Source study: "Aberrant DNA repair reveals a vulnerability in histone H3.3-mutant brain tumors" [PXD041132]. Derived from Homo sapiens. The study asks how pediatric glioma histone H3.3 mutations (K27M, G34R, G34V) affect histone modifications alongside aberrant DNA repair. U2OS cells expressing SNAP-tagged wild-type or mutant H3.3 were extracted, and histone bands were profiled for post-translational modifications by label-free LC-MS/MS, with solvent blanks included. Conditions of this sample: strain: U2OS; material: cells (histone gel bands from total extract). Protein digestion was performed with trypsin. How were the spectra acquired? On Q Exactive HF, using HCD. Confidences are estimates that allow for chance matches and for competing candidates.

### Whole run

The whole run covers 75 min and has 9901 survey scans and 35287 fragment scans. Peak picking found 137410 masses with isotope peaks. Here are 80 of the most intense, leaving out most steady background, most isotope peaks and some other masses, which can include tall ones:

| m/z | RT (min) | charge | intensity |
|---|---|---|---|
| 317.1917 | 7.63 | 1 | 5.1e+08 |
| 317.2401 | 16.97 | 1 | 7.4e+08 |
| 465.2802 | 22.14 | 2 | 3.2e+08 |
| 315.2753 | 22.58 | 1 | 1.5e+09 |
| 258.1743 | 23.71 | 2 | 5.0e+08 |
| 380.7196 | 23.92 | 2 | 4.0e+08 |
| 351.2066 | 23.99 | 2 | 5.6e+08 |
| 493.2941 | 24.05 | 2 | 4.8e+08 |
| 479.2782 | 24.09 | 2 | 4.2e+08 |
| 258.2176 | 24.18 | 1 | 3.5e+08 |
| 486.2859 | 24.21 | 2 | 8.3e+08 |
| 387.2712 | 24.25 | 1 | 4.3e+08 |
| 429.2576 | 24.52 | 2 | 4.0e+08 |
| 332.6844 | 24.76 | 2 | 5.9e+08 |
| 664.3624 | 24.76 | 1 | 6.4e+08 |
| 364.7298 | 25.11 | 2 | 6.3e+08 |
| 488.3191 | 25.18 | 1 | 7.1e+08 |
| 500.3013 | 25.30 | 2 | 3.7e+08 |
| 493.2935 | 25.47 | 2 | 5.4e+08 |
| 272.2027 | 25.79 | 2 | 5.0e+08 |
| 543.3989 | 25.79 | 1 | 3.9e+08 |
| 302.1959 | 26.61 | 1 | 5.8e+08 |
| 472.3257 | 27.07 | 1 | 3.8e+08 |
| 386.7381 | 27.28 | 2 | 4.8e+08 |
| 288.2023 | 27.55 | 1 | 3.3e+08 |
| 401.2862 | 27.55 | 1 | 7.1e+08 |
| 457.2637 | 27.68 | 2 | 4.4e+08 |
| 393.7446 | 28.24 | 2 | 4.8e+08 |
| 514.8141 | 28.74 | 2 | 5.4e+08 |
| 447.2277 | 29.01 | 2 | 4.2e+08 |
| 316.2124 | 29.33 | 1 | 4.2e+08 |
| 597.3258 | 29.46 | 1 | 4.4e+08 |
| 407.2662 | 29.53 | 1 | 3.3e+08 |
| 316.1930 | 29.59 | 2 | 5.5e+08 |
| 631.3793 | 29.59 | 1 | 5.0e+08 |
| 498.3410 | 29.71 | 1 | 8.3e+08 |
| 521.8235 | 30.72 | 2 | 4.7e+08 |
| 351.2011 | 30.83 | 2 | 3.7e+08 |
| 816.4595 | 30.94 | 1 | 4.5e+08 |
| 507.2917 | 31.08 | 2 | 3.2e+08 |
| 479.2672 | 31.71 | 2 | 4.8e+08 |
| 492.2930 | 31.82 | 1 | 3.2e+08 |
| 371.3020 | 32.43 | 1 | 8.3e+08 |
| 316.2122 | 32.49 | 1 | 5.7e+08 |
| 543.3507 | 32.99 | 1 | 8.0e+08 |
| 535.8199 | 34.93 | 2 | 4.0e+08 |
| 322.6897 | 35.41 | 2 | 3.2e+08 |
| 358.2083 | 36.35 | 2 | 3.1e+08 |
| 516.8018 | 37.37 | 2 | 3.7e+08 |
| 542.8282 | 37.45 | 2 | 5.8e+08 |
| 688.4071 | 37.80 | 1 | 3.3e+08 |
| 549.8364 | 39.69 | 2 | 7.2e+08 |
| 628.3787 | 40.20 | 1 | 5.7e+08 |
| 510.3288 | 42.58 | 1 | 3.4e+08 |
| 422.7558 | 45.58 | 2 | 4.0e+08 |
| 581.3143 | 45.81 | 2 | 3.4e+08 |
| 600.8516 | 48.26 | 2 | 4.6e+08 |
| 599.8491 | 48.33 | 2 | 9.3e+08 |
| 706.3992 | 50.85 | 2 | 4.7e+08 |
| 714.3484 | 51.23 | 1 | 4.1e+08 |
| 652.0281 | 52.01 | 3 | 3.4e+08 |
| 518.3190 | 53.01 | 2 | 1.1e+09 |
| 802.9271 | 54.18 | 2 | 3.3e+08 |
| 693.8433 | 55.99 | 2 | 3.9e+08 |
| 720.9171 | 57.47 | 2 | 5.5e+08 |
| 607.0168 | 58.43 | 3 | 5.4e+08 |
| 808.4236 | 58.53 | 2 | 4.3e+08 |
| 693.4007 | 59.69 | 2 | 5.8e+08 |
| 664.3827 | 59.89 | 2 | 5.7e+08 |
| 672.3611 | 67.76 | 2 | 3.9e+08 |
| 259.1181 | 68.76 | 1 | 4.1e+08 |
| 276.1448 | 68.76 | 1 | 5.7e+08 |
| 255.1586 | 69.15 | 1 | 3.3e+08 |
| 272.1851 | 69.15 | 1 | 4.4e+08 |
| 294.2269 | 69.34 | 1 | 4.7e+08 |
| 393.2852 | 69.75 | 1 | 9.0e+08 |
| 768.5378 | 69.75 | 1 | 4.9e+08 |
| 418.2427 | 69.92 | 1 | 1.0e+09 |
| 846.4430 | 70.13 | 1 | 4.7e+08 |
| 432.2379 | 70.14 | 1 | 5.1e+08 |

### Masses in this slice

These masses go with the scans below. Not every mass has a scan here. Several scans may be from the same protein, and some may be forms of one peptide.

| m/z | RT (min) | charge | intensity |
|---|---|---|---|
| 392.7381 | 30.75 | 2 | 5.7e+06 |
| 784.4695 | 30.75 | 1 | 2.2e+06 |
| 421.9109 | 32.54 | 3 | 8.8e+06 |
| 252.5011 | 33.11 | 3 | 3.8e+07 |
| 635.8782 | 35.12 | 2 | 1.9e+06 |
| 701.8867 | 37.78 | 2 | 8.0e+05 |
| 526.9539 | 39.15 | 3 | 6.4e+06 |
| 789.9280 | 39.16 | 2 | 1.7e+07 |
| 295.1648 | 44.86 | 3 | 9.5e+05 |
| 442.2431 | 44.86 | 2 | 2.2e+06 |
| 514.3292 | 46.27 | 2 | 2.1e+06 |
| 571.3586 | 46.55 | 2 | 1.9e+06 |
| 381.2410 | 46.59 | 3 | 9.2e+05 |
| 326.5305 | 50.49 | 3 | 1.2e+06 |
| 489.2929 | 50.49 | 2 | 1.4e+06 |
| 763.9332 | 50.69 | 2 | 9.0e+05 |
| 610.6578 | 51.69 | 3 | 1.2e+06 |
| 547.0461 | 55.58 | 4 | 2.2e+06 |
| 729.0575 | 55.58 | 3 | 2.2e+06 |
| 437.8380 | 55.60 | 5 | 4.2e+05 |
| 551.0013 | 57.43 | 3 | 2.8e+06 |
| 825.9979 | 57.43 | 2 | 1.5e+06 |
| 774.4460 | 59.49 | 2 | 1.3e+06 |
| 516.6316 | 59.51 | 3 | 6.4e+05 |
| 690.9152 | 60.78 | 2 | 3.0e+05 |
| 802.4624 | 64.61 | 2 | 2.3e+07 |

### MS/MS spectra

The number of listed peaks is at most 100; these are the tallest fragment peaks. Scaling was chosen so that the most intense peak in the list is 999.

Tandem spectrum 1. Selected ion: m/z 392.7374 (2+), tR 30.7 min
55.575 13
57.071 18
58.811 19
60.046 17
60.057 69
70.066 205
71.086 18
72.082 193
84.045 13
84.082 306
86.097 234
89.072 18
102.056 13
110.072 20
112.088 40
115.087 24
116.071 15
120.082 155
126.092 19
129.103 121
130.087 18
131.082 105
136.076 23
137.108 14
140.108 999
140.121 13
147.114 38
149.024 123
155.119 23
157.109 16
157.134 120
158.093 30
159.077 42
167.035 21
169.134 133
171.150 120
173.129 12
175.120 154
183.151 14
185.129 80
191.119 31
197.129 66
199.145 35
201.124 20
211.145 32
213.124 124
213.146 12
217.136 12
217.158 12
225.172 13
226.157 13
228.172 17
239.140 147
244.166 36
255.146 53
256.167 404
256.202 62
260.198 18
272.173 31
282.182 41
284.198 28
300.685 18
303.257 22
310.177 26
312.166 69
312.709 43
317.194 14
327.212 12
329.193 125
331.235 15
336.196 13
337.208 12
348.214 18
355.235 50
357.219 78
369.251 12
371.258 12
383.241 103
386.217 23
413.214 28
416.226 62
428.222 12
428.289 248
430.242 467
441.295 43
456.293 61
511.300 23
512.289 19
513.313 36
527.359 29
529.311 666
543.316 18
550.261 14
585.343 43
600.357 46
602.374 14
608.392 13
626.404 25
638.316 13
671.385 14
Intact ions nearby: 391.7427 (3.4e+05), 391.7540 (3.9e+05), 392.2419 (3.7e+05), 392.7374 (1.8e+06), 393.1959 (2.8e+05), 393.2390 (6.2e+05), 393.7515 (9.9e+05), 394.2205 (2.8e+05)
Peptide call: AK(prop)VTGPR [probable, 90%]
Ions assigned:
* 70.066 = imm P
* 72.082 = imm V
* 112.088 = imm R-NH3
* 157.109 = y1-H2O
* 158.093 = y1-NH3
* 175.120 = y1
* 228.172 = a2
* 239.140 = b2-NH3
* 255.146 = y2-NH3
* 256.167 = b2
* 272.173 = y2
* 312.166 = y3-NH3
* 329.193 = y3
* 348.214 = y6-H2O^2
* 355.235 = b3
* 357.219 = y6^2
* 413.214 = y4-NH3
* 430.242 = y4
* 511.300 = y5-H2O
* 512.289 = y5-NH3
* 529.311 = y5

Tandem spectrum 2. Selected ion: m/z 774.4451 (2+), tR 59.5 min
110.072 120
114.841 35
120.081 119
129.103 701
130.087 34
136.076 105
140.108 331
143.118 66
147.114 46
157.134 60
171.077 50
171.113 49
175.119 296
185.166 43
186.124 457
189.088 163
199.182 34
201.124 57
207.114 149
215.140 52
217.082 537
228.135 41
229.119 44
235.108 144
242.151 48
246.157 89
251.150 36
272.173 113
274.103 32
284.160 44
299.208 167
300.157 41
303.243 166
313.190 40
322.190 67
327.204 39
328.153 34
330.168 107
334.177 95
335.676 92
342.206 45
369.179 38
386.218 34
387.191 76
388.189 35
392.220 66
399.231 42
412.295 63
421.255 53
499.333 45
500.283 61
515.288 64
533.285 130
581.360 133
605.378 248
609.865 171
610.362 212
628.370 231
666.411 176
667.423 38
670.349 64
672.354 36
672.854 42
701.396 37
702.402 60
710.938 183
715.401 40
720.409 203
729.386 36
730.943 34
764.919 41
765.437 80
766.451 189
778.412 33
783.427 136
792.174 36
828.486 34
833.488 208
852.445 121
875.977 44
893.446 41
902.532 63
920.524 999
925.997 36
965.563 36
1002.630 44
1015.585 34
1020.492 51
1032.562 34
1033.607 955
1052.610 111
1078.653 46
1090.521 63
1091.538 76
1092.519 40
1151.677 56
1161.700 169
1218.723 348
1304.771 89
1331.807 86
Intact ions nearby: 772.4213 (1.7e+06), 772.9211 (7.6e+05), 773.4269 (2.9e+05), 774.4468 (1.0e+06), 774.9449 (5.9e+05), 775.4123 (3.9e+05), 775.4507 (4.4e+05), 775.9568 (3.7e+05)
Peptide call: SELGKLSLDK(prop)VFR [probable, 90%]
Ions assigned:
* 120.081 = imm F
* 143.118 = int LG-CO
* 171.113 = int LG
* 175.119 = y1
* 186.124 = int GK
* 189.088 = a2
* 201.124 = int LS
* 217.082 = b2
* 229.119 = int LD
* 299.208 = int LGK
* 300.157 = int DK(prop)
* 322.190 = y2
* 330.168 = b3
* 369.179 = b4-H2O
* 387.191 = b4
* 412.295 = int LGKL
* 421.255 = y3
* 515.288 = b5
* 581.360 = y9^2
* 605.378 = y4
* 609.865 = y10^2
* 610.362 = b6-H2O
* 628.370 = b6
* 666.411 = y11^2
* 702.402 = y5-H2O
* 715.401 = b7
* 720.409 = y5
* 765.437 = p-H2O^2
* 828.486 = b8
* 833.488 = y6
* 920.524 = y7
* 1015.585 = y8-H2O
* 1033.607 = y8
* 1161.700 = y9
* 1218.723 = y10
* 1331.807 = y11

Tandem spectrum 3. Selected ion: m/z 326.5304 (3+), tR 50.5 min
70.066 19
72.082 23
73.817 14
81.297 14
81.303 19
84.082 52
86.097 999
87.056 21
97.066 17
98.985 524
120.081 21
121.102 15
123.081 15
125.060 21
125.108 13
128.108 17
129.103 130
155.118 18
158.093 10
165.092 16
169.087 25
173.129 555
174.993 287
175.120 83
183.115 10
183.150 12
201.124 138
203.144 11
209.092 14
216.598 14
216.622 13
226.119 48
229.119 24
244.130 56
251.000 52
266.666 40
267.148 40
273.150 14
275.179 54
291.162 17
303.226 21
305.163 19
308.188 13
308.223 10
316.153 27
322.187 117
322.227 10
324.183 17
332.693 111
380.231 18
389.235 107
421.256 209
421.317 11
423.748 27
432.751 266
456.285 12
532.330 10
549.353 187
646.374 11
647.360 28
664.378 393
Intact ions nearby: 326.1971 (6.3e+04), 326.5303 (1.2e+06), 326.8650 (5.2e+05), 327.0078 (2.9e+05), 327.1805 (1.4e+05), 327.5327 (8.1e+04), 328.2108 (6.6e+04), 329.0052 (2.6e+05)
Compared with scan 2, this peptide measures about 570.31 Da lighter. The peaks in common include that scan's y1, y2 and y3.
Peptide call: LSLDKVFR [confident, 99%]
Ions assigned:
* 72.082 = imm V
* 84.082 = imm K-NH3
* 86.097 = imm L/I
* 120.081 = imm F
* 158.093 = y1-NH3
* 173.129 = a2
* 175.120 = y1
* 183.115 = b2-H2O
* 201.124 = b2
* 229.119 = int LD
* 244.130 = int DK
* 266.666 = y4-NH3^2
* 275.179 = y4^2
* 305.163 = y2-NH3
* 316.153 = int SLD
* 322.187 = y2
* 324.183 = y5-NH3^2
* 332.693 = y5^2
* 380.231 = y6-H2O^2
* 389.235 = y6^2
* 421.256 = y3
* 423.748 = y7-H2O^2
* 432.751 = y7^2
* 456.285 = int LDKV
* 532.330 = y4-NH3
* 549.353 = y4
* 646.374 = y5-H2O
* 664.378 = y5

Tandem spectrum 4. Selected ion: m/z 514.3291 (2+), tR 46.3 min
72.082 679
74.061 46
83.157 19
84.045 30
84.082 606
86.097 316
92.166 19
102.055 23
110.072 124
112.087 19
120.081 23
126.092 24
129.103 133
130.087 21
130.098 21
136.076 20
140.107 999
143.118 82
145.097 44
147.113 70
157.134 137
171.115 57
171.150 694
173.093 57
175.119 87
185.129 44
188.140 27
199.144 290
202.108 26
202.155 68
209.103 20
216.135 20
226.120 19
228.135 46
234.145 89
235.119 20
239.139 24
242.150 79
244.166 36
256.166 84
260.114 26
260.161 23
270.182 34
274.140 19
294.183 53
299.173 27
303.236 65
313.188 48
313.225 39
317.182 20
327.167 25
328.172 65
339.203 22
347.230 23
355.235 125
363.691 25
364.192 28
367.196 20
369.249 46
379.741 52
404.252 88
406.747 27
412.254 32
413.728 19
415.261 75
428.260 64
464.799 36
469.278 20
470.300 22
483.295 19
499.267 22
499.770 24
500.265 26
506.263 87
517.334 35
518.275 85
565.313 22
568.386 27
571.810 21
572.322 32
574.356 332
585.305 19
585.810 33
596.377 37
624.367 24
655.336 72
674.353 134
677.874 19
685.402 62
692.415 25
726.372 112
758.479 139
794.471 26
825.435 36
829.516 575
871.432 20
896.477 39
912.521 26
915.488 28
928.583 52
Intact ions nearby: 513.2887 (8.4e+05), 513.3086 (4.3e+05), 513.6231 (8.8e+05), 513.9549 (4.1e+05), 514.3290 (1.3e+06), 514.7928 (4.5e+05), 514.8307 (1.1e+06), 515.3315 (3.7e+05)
Peptide call: VVAK(prop)GLGLSK [probable, 90%]
Ions assigned:
* 72.082 = imm V
* 84.082 = imm K-NH3
* 86.097 = imm L/I
* 129.103 = y1-H2O
* 130.087 = y1-NH3
* 143.118 = int VA-CO
* 147.113 = y1
* 171.115 = int VA
* 171.150 = a2
* 199.144 = b2
* 216.135 = y2-H2O
* 228.135 = int GLG
* 234.145 = y2
* 242.150 = int K(prop)G
* 256.166 = b5^2
* 270.182 = b3
* 313.188 = int AK(prop)G
* 347.230 = y3
* 355.235 = int VAK(prop)
* 379.741 = y7^2
* 404.252 = y4
* 406.747 = y8-NH3^2
* 412.254 = int VAK(prop)G
* 415.261 = y8^2
* 464.799 = y9^2
* 517.334 = y5
* 574.356 = y6
* 758.479 = y7
* 829.516 = y8
* 928.583 = y9

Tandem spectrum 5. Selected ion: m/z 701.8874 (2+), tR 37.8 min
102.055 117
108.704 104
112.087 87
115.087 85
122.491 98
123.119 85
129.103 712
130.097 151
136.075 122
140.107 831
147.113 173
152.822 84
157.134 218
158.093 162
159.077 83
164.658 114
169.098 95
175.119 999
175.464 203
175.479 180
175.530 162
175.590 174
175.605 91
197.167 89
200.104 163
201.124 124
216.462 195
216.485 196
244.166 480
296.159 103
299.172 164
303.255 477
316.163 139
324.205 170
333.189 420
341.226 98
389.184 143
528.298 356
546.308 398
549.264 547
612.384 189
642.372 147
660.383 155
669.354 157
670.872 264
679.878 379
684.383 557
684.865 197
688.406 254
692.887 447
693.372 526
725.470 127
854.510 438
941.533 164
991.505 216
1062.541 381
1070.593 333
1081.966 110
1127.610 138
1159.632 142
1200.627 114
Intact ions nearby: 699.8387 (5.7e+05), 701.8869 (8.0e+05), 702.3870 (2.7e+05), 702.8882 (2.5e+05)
Peptide call: K(prop)RATVLESEGTR [probable, 85%]
Ions assigned:
* 102.055 = imm E
* 112.087 = imm R-NH3
* 157.134 = a1
* 158.093 = y1-NH3
* 175.119 = y1
* 316.163 = y3-NH3
* 324.205 = b2-NH3
* 333.189 = y3
* 341.226 = b2
* 549.264 = y5
* 612.384 = b5
* 692.887 = p-H2O^2
* 693.372 = p-NH3^2
* 725.470 = b6
* 854.510 = b7
* 941.533 = b8
* 991.505 = y9
* 1062.541 = y10
* 1070.593 = b9
* 1127.610 = b10
* 1200.627 = y11-H2O

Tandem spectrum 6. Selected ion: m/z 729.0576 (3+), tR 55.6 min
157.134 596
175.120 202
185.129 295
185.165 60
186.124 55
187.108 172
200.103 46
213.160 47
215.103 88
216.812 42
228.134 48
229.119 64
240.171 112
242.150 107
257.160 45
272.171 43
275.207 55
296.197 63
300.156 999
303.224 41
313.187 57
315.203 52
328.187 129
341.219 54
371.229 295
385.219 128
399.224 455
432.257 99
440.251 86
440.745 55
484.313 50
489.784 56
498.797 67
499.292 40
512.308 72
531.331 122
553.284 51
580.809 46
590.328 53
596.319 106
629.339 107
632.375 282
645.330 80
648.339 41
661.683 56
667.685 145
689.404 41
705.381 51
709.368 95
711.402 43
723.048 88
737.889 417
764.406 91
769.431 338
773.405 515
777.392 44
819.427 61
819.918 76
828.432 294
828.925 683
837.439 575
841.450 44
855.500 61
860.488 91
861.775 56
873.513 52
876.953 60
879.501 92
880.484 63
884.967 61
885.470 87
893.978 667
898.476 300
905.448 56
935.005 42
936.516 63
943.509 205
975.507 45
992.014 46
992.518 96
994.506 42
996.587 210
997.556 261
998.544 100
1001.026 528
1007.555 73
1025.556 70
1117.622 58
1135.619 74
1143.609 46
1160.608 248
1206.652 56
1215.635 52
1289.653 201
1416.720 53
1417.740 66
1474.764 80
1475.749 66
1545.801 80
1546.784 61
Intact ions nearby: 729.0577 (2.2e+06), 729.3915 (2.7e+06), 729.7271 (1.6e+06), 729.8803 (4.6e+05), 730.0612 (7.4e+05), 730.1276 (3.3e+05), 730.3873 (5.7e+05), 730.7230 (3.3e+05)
Peptide call: ALDVIQAGKEYVEHTVKER [confident, 99%]
Ions assigned:
* 157.134 = a2
* 175.120 = y1
* 185.129 = b2
* 185.165 = int VI-CO
* 186.124 = int GK
* 187.108 = int DV-CO
* 200.103 = int QA
* 213.160 = int VI
* 215.103 = int DV
* 229.119 = int LD
* 242.150 = int IQ
* 257.160 = y4-H2O^2
* 300.156 = b3
* 313.187 = int IQA
* 328.187 = int LDV
* 341.219 = int VIQ
* 371.229 = a4
* 385.219 = y6^2
* 399.224 = b4
* 432.257 = y3
* 440.251 = b9-NH3^2
* 484.313 = a5
* 512.308 = b5
* 531.331 = y4
* 580.809 = y9^2
* 629.339 = y16^3
* 632.375 = y5
* 645.330 = y10^2
* 667.685 = y17^3
* 705.381 = y18^3
* 709.368 = y11^2
* 711.402 = b7
* 723.048 = p-H2O^3
* 737.889 = y12^2
* 764.406 = y13-H2O^2
* 769.431 = y6
* 773.405 = y13^2
* 777.392 = b14^2
* 828.432 = y14-H2O^2
* 828.925 = y14-NH3^2
* 837.439 = y14^2
* 879.501 = b9-NH3
* 884.967 = y15-H2O^2
* 885.470 = y15-NH3^2
* 893.978 = y15^2
* 898.476 = y7
* 935.005 = y16-NH3^2
* 943.509 = y16^2
* 992.014 = y17-H2O^2
* 992.518 = y17-NH3^2
* 997.556 = y8
* 1001.026 = y17^2
* 1007.555 = b10-H2O
* 1025.556 = b10
* 1160.608 = y9
* 1289.653 = y10
* 1416.720 = b13
* 1417.740 = y11
* 1474.764 = y12
* 1545.801 = y13

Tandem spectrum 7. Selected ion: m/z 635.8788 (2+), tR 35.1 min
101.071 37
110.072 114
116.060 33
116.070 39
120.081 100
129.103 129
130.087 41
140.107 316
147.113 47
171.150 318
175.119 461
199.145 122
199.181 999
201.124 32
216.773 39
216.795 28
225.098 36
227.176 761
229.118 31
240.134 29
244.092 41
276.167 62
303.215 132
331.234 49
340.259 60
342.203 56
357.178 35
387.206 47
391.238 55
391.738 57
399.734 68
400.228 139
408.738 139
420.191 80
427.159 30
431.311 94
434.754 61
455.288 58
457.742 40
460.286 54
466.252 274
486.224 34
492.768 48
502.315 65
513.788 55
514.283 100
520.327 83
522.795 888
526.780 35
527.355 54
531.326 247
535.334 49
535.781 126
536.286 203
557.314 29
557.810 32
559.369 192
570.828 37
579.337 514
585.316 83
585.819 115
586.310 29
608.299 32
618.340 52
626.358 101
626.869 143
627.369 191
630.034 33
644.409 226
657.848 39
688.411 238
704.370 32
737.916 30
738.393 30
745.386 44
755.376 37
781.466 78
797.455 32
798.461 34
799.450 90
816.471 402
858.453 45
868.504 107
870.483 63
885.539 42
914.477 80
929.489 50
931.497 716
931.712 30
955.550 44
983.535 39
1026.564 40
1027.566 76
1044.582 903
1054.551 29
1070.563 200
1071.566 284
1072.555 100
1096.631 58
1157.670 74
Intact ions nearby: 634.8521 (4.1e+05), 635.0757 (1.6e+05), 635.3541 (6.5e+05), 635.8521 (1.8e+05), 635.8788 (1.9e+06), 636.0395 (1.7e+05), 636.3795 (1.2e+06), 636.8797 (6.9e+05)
Peptide call: LLLDQEQKKR [confident, 99%]
Ions assigned:
* 101.071 = imm Q
* 175.119 = y1
* 199.181 = a2
* 201.124 = int LD-CO
* 227.176 = b2
* 229.118 = int LD
* 244.092 = int DQ
* 303.215 = y2
* 340.259 = b3
* 342.203 = int LLD
* 357.178 = int LDQ
* 399.734 = y6-H2O^2
* 400.228 = y6-NH3^2
* 408.738 = y6^2
* 431.311 = y3
* 455.288 = b4
* 457.742 = y7-NH3^2
* 466.252 = y7^2
* 486.224 = int LDQE
* 513.788 = y8-H2O^2
* 514.283 = y8-NH3^2
* 522.795 = y8^2
* 559.369 = y4
* 570.828 = y9-NH3^2
* 579.337 = y9^2
* 626.869 = p-H2O^2
* 627.369 = p-NH3^2
* 688.411 = y5
* 798.461 = y6-H2O
* 799.450 = y6-NH3
* 816.471 = y6
* 914.477 = y7-NH3
* 931.497 = y7
* 1026.564 = y8-H2O
* 1044.582 = y8
* 1096.631 = b9
* 1157.670 = y9

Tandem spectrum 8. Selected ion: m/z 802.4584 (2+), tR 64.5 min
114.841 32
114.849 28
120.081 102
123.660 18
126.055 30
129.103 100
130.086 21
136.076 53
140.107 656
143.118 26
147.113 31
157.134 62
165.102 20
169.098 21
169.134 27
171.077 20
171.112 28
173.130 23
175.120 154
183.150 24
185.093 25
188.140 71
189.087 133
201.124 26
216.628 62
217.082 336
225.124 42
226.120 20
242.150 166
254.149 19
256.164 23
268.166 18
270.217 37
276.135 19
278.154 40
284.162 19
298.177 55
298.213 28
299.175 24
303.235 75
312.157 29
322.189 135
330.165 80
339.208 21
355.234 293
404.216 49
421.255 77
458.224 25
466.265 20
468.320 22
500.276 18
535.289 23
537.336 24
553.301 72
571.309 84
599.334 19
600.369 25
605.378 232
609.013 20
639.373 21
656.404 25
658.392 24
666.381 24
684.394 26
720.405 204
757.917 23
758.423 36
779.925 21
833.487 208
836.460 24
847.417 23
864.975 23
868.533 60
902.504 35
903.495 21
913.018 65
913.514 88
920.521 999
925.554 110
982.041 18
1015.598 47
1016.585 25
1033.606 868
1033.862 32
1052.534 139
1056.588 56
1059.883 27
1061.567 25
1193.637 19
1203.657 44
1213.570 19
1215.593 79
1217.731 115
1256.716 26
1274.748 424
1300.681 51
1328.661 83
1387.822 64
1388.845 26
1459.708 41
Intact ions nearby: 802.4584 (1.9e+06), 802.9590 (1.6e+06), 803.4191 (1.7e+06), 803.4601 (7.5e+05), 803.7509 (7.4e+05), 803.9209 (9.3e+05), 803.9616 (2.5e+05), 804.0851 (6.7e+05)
Relative to scan 2, this peptide measures about 56.03 Da heavier. Recurring here: that scan's y1, y2, y3, y4, y5, y6, y7 and y8. Shifted by that mass: that scan's b5 to 571.309, b6 to 684.394, y9 to 1217.731, y10 to 1274.748, y11 to 1387.822.
Peptide call: SELGK(prop)LSLDK(prop)VFR [probable, 90%]
Ions assigned:
* 120.081 = imm F
* 143.118 = int LG-CO
* 171.112 = int LG
* 173.130 = int LS-CO
* 175.120 = y1
* 189.087 = a2
* 201.124 = int LS
* 217.082 = b2
* 242.150 = int GK(prop)
* 270.217 = int K(prop)L-CO
* 298.213 = int K(prop)L
* 312.157 = b3-H2O
* 322.189 = y2
* 330.165 = b3
* 355.234 = int LGK(prop)
* 421.255 = y3
* 468.320 = int LGK(prop)L
* 500.276 = b9^2
* 553.301 = b5-H2O
* 571.309 = b5
* 605.378 = y4
* 666.381 = b6-H2O
* 684.394 = b6
* 720.405 = y5
* 833.487 = y6
* 902.504 = y7-H2O
* 903.495 = y7-NH3
* 920.521 = y7
* 1015.598 = y8-H2O
* 1016.585 = y8-NH3
* 1033.606 = y8
* 1217.731 = y9
* 1274.748 = y10
* 1387.822 = y11

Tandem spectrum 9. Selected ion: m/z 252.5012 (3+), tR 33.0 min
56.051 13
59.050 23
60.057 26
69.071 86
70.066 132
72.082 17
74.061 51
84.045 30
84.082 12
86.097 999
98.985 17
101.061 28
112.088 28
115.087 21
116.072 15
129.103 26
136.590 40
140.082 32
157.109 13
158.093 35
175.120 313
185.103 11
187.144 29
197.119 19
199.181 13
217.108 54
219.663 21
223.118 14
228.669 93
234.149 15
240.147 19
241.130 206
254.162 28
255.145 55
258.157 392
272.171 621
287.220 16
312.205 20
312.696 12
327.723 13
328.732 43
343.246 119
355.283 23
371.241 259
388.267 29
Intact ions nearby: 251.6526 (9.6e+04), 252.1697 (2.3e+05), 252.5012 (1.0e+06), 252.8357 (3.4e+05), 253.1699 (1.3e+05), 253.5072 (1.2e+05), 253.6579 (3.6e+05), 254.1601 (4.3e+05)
Peptide call: KKGGLPR [possible, 40%]; or KKGGPLR [unlikely, 30%]
The peaks leave doubt about the order of one residue pair.
Ions assigned for the leading candidate:
* 70.066 = imm P
* 84.082 = imm K-NH3
* 86.097 = imm L/I
* 112.088 = imm R-NH3
* 129.103 = b2^2
* 136.590 = y2^2
* 157.109 = y1-H2O
* 158.093 = y1-NH3
* 175.120 = y1
* 254.162 = y2-H2O
* 255.145 = y2-NH3
* 272.171 = y2
* 343.246 = a4
* 371.241 = b4

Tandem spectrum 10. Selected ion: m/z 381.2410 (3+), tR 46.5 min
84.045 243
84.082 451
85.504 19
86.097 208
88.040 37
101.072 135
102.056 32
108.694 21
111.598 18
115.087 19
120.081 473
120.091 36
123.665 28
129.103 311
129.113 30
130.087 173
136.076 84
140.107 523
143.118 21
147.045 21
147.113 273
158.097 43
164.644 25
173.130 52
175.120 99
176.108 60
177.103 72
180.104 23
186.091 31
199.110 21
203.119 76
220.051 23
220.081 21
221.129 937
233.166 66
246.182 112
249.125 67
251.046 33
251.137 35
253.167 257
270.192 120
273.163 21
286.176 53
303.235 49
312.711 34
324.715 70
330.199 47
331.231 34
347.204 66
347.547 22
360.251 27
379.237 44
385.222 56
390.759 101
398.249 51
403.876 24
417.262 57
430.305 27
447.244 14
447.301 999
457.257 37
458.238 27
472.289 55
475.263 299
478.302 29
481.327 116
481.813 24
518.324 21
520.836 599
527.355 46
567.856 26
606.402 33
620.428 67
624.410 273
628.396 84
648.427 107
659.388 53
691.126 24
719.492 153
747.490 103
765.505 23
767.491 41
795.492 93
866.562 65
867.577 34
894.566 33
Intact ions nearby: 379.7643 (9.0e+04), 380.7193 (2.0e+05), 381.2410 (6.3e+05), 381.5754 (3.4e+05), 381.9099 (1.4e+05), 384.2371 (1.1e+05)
Peptide call: TFLRPPK(prop)VK [probable, 90%]
Ions assigned:
* 84.082 = imm K-NH3
* 86.097 = imm L/I
* 120.081 = imm F
* 129.103 = y1-H2O
* 129.113 = imm R
* 130.087 = y1-NH3
* 147.113 = y1
* 221.129 = a2
* 246.182 = y2
* 249.125 = b2
* 270.192 = int LR
* 312.711 = y5^2
* 379.237 = int PPK(prop)
* 390.759 = y6^2
* 417.262 = int FLR
* 430.305 = y3
* 447.301 = y7^2
* 478.302 = int PPK(prop)V
* 520.836 = y8^2
* 527.355 = y4
* 624.410 = y5

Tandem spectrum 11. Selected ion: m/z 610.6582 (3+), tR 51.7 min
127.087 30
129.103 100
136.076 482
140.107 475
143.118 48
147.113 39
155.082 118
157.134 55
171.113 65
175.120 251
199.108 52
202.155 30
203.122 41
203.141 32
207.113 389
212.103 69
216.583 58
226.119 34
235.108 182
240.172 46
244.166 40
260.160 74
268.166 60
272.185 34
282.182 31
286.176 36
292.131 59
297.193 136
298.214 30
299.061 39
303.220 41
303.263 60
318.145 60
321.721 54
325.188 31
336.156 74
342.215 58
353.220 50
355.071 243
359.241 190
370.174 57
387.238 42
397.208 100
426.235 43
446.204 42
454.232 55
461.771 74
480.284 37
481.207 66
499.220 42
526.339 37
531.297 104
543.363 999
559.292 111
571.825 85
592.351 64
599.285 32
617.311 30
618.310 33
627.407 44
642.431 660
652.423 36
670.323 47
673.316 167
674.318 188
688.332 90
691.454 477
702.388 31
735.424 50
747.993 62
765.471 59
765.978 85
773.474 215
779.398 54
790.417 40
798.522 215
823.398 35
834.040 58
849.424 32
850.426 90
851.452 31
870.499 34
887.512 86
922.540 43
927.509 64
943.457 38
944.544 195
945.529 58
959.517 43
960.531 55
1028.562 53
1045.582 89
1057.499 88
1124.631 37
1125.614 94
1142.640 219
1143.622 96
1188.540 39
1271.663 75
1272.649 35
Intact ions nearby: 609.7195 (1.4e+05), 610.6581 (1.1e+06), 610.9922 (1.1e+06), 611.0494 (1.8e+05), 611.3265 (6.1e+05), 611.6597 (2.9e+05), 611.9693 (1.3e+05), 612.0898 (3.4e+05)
Peptide call: AYGPGIEPTGNMVK(prop)K(prop)R [probable, 90%]
Ions assigned:
* 127.087 = int GP-CO
* 136.076 = imm Y
* 143.118 = int GI-CO
* 155.082 = int GP
* 171.113 = int GI
* 175.120 = y1
* 199.108 = int PT
* 207.113 = a2
* 212.103 = int GPG
* 235.108 = b2
* 268.166 = int PGI
* 272.185 = y3^2
* 292.131 = b3
* 318.145 = int YGP
* 321.721 = y4^2
* 325.188 = int GPGI
* 342.215 = y2-NH3
* 359.241 = y2
* 370.174 = int PTGN
* 387.238 = y5^2
* 397.208 = int PGIE
* 446.204 = b5
* 526.339 = y3-NH3
* 531.297 = a6
* 543.363 = y3
* 559.292 = b6
* 571.825 = y9^2
* 642.431 = y4
* 670.323 = b7-H2O
* 688.332 = b7
* 773.474 = y5
* 870.499 = y6-NH3
* 887.512 = y6
* 927.509 = y7-NH3
* 943.457 = b10
* 944.544 = y7
* 1028.562 = y8-NH3
* 1045.582 = y8
* 1057.499 = b11
* 1124.631 = y9-H2O
* 1125.614 = y9-NH3
* 1142.640 = y9
* 1188.540 = b12

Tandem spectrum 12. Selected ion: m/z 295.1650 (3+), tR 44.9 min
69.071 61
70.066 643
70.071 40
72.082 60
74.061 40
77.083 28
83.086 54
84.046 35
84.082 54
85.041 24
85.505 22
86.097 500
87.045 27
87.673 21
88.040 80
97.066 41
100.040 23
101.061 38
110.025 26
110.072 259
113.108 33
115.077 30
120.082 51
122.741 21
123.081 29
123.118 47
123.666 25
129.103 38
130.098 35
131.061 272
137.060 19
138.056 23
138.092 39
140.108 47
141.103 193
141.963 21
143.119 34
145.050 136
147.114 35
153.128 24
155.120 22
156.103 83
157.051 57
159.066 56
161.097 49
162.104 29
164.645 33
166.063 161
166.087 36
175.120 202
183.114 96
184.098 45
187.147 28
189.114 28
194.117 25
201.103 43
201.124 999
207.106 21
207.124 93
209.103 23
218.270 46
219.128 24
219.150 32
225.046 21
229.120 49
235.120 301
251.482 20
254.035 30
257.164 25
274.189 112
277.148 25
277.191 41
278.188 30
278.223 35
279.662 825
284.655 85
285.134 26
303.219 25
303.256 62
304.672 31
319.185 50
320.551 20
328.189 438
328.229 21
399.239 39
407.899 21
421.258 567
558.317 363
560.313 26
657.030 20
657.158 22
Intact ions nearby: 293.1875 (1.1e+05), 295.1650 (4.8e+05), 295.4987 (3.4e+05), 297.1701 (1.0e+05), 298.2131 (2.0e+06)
Peptide call: DLPHFVR [probable, 95%]
Ions assigned:
* 70.066 = imm P
* 72.082 = imm V
* 86.097 = imm L/I
* 88.040 = a1
* 110.072 = imm H
* 120.082 = imm F
* 175.120 = y1
* 201.124 = a2
* 207.124 = int PH-CO
* 219.128 = y5^3
* 229.120 = b2
* 235.120 = int PH
* 257.164 = y2-NH3
* 274.189 = y2
* 279.662 = y4^2
* 285.134 = int HF
* 328.189 = y5^2
* 421.258 = y3
* 558.317 = y4

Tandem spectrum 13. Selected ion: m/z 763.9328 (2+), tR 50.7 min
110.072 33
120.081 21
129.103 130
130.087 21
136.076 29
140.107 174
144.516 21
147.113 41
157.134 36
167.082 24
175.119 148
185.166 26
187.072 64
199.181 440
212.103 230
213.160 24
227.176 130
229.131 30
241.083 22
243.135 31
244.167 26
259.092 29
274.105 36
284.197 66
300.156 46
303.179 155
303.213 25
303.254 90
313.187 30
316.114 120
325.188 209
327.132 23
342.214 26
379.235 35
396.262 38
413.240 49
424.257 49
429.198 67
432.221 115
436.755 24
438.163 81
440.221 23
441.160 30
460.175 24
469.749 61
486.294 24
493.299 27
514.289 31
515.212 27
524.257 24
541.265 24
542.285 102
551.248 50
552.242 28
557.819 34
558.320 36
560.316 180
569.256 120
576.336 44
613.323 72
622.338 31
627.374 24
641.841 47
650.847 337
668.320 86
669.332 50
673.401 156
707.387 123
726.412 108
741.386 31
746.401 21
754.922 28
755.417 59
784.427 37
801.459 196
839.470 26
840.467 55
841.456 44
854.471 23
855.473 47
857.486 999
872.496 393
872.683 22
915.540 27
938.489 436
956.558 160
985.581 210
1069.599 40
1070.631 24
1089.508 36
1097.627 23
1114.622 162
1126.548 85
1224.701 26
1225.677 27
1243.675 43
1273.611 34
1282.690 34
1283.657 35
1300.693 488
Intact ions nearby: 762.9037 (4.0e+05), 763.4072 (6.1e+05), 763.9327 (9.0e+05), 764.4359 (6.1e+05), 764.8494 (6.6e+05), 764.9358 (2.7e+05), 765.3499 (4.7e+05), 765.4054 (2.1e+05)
Peptide call: LIGEELAQLKEQR [confident, 99%]
Ions assigned:
* 175.119 = y1
* 187.072 = int GE
* 199.181 = a2
* 227.176 = b2
* 241.083 = int EE-H2O
* 243.135 = int EL
* 259.092 = int EE
* 284.197 = b3
* 300.156 = int IGE
* 303.179 = y2
* 313.187 = int LAQ
* 316.114 = int GEE
* 413.240 = b4
* 429.198 = int IGEE
* 432.221 = y3
* 436.755 = y7^2
* 493.299 = y8^2
* 514.289 = a5
* 542.285 = b5
* 557.819 = y9^2
* 558.320 = y9^2 13C
* 560.316 = y4
* 622.338 = y10^2
* 641.841 = y11-H2O^2
* 650.847 = y11^2
* 673.401 = y5
* 707.387 = y12^2
* 726.412 = b7
* 754.922 = p-H2O^2
* 755.417 = p-NH3^2
* 784.427 = y6-NH3
* 801.459 = y6
* 854.471 = b8
* 855.473 = y7-NH3
* 872.496 = y7
* 985.581 = y8
* 1114.622 = y9
* 1224.701 = b11
* 1243.675 = y10
* 1282.690 = y11-H2O
* 1283.657 = y11-NH3
* 1300.693 = y11

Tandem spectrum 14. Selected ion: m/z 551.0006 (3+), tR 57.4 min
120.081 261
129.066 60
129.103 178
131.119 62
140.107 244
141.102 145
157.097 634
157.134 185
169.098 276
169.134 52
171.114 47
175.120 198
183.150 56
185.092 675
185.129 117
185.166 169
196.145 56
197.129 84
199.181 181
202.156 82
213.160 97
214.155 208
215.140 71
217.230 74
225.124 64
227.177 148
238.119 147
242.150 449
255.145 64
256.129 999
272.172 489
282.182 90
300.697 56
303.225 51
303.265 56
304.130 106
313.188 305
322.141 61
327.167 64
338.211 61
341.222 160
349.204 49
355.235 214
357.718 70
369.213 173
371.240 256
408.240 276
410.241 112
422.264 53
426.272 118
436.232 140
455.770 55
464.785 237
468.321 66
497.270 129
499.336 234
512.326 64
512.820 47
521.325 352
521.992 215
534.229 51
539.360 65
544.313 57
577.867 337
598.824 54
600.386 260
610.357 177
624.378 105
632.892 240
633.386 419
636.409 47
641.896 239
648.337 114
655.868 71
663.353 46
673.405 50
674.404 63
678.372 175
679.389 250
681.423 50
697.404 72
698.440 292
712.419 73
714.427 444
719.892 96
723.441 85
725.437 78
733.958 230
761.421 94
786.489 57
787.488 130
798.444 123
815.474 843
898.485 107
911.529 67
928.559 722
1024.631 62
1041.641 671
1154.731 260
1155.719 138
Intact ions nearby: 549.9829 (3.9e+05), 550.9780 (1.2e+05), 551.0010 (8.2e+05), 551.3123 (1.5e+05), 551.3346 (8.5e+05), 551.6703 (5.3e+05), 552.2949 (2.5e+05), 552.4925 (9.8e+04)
Peptide call: SPALQILLTNTKVPR [confident, 99%]
Ions assigned:
* 141.102 = int PA-CO
* 157.097 = a2
* 157.134 = int AL-CO
* 169.098 = int PA
* 169.134 = int VP-CO
* 175.120 = y1
* 185.092 = b2
* 185.129 = int AL
* 197.129 = int VP
* 199.181 = int IL-CO
* 214.155 = int LQ-CO
* 215.140 = int LT
* 227.177 = int IL
* 238.119 = b3-H2O
* 242.150 = int LQ
* 255.145 = y2-NH3
* 256.129 = b3
* 272.172 = y2
* 282.182 = int PAL
* 300.697 = y5^2
* 313.188 = int ALQ
* 341.222 = a4
* 349.204 = y6-NH3^2
* 355.235 = int LQI
* 357.718 = y6^2
* 369.213 = b4
* 371.240 = y3
* 408.240 = y7^2
* 410.241 = int PALQ
* 426.272 = int ALQI
* 464.785 = y8^2
* 468.321 = int LQIL
* 497.270 = b5
* 499.336 = y4
* 521.325 = y9^2
* 521.992 = y14^3
* 577.867 = y10^2
* 600.386 = y5
* 610.357 = b6
* 632.892 = y11-H2O^2
* 633.386 = y11-NH3^2
* 636.409 = int PALQIL
* 641.896 = y11^2
* 697.404 = y6-NH3
* 698.440 = y12^2
* 714.427 = y6
* 723.441 = b7
* 725.437 = y13-NH3^2
* 733.958 = y13^2
* 798.444 = y7-NH3
* 815.474 = y7
* 911.529 = y8-NH3
* 928.559 = y8
* 1041.641 = y9
* 1154.731 = y10

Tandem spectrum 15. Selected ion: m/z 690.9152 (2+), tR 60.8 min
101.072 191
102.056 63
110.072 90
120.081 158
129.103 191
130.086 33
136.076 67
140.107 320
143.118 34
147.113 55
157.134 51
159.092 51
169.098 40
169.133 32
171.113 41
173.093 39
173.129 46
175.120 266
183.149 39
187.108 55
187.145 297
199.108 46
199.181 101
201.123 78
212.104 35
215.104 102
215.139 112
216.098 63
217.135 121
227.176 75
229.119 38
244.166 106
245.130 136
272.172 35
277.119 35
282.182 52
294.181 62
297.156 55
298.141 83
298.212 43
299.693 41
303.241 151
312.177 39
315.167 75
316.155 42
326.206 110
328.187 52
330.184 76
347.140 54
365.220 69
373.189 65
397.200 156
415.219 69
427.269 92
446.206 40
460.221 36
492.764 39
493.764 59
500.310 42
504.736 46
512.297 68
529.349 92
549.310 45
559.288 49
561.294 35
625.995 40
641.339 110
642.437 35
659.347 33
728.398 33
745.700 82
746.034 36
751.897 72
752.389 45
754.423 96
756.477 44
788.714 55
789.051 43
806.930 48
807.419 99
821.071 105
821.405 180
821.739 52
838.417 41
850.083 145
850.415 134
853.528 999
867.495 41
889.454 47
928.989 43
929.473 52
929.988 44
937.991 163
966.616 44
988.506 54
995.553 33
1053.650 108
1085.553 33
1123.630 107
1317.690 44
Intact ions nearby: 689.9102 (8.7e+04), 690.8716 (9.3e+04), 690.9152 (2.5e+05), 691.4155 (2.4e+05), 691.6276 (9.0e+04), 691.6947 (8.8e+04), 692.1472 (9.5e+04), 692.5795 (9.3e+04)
Peptide call: VDLSLPNIGIK(prop)R [probable, 90%]
Ions assigned:
* 175.120 = y1
* 187.108 = a2
* 215.104 = b2
* 328.187 = b3
* 415.219 = b4
* 427.269 = y7^2
* 529.349 = y4
* 642.437 = y5
* 756.477 = y6
* 853.528 = y7
* 966.616 = y8
* 1053.650 = y9

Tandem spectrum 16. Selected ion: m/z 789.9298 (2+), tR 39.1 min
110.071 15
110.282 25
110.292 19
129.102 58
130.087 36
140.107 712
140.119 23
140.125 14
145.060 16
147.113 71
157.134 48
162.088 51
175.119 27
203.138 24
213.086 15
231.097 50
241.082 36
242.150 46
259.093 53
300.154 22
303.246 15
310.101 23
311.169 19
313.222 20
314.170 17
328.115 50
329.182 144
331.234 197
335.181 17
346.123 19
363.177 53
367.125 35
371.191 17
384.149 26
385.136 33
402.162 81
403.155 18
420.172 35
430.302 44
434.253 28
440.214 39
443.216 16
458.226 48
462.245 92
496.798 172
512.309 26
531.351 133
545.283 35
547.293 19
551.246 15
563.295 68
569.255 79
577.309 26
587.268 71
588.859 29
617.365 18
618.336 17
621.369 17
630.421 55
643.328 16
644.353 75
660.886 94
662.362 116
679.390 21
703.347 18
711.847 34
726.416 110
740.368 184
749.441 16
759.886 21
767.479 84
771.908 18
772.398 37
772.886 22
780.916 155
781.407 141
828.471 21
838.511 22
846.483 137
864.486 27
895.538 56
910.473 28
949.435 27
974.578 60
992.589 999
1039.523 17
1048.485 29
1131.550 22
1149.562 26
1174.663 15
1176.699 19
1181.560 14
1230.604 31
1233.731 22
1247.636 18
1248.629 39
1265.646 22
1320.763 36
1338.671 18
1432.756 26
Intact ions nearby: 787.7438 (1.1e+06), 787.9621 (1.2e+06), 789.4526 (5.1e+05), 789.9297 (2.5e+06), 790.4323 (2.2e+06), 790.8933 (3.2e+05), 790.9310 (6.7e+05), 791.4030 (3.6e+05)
Peptide call: EESGK(prop)PGAHVTVK(prop)K [probable, 90%]
Ions assigned:
* 110.071 = imm H
* 129.102 = y1-H2O
* 130.087 = y1-NH3
* 145.060 = int SG
* 147.113 = y1
* 231.097 = a2
* 241.082 = b2-H2O
* 242.150 = int GK(prop)
* 259.093 = b2
* 311.169 = int SGK(prop)-H2O
* 313.222 = y2-H2O
* 328.115 = b3-H2O
* 329.182 = int SGK(prop)
* 331.234 = y2
* 346.123 = b3
* 363.177 = int PGAH
* 385.136 = b4-H2O
* 430.302 = y3
* 458.226 = int ESGK(prop)
* 462.245 = int PGAHV
* 496.798 = y9^2
* 531.351 = y4
* 563.295 = int PGAHVT
* 569.255 = b5-H2O
* 587.268 = b5
* 588.859 = y10^2
* 617.365 = y11^2
* 630.421 = y5
* 660.886 = y12^2
* 767.479 = y6
* 780.916 = p-H2O^2
* 781.407 = p-NH3^2
* 838.511 = y7
* 895.538 = y8
* 949.435 = b9
* 974.578 = y9-H2O
* 992.589 = y9
* 1131.550 = b11-H2O
* 1149.562 = b11
* 1176.699 = y10
* 1230.604 = b12-H2O
* 1233.731 = y11
* 1248.629 = b12
* 1320.763 = y12
* 1432.756 = b13

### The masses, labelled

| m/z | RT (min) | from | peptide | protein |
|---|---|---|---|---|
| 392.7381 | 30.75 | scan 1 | AK(prop)VTGPR | FLNA (or a close relative) |
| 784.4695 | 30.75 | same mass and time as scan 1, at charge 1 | AK(prop)VTGPR | FLNA (or a close relative) |
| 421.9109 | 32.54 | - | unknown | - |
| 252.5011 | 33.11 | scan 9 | KKGGLPR (only a guess) | - |
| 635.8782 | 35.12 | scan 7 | LLLDQEQKKR | DNAJC8 |
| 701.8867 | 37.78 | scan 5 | K(prop)RATVLESEGTR | STOML2 |
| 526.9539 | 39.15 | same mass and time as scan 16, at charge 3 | EESGK(prop)PGAHVTVK(prop)K | HNRNPA2B1 |
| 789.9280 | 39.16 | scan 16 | EESGK(prop)PGAHVTVK(prop)K | HNRNPA2B1 |
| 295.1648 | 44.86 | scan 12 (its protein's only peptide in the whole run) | DLPHFVR | CLP1 (rests on one peptide) |
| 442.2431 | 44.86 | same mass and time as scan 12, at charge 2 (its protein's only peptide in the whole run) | DLPHFVR | CLP1 (rests on one peptide) |
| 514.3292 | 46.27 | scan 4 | VVAK(prop)GLGLSK | FLNA |
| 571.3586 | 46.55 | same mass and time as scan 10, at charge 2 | TFLRPPK(prop)VK | DNAJC8 |
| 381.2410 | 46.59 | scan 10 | TFLRPPK(prop)VK | DNAJC8 |
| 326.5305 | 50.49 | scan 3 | LSLDKVFR | STOML2 |
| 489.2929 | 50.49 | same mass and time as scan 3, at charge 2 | LSLDKVFR | STOML2 |
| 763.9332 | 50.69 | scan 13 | LIGEELAQLKEQR | ATXN3 |
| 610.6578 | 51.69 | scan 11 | AYGPGIEPTGNMVK(prop)K(prop)R | FLNA |
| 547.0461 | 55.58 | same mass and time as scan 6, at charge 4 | ALDVIQAGKEYVEHTVKER | DNAJC8 |
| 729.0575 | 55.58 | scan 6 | ALDVIQAGKEYVEHTVKER | DNAJC8 |
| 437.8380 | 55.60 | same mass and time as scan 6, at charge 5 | ALDVIQAGKEYVEHTVKER | DNAJC8 |
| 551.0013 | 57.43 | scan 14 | SPALQILLTNTKVPR | MVK |
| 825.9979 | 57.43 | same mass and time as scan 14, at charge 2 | SPALQILLTNTKVPR | MVK |
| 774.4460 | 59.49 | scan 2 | SELGKLSLDK(prop)VFR | STOML2 |
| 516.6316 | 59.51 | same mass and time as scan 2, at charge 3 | SELGKLSLDK(prop)VFR | STOML2 |
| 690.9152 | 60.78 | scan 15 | VDLSLPNIGIK(prop)R | MVK |
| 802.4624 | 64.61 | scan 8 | SELGK(prop)LSLDK(prop)VFR | STOML2 |

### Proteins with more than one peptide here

- Scans 1, 4 and 11: 3 peptides of Filamin-A (FLNA, P21333). These scans cover residues 286-301, 2514-2520 and 2560-2569 of its 2647 residues. 1 of the peptides could also come from a close relative.
- Scans 2, 3, 5 and 8: 3 peptides of Stomatin-like protein 2, mitochondrial (STOML2, Q9UJZ1). These scans cover residues 136-148 and 200-211 of its 356 residues.
- Scans 6, 7 and 10: 3 peptides of DnaJ homolog subfamily C member 8 (DNAJC8, O75937). These scans cover residues 109-137 and 240-248 of its 253 residues.
- Scans 14 and 15: 2 peptides of Mevalonate kinase (MVK, Q03426). These scans cover residues 49-60 and 227-241 of its 396 residues.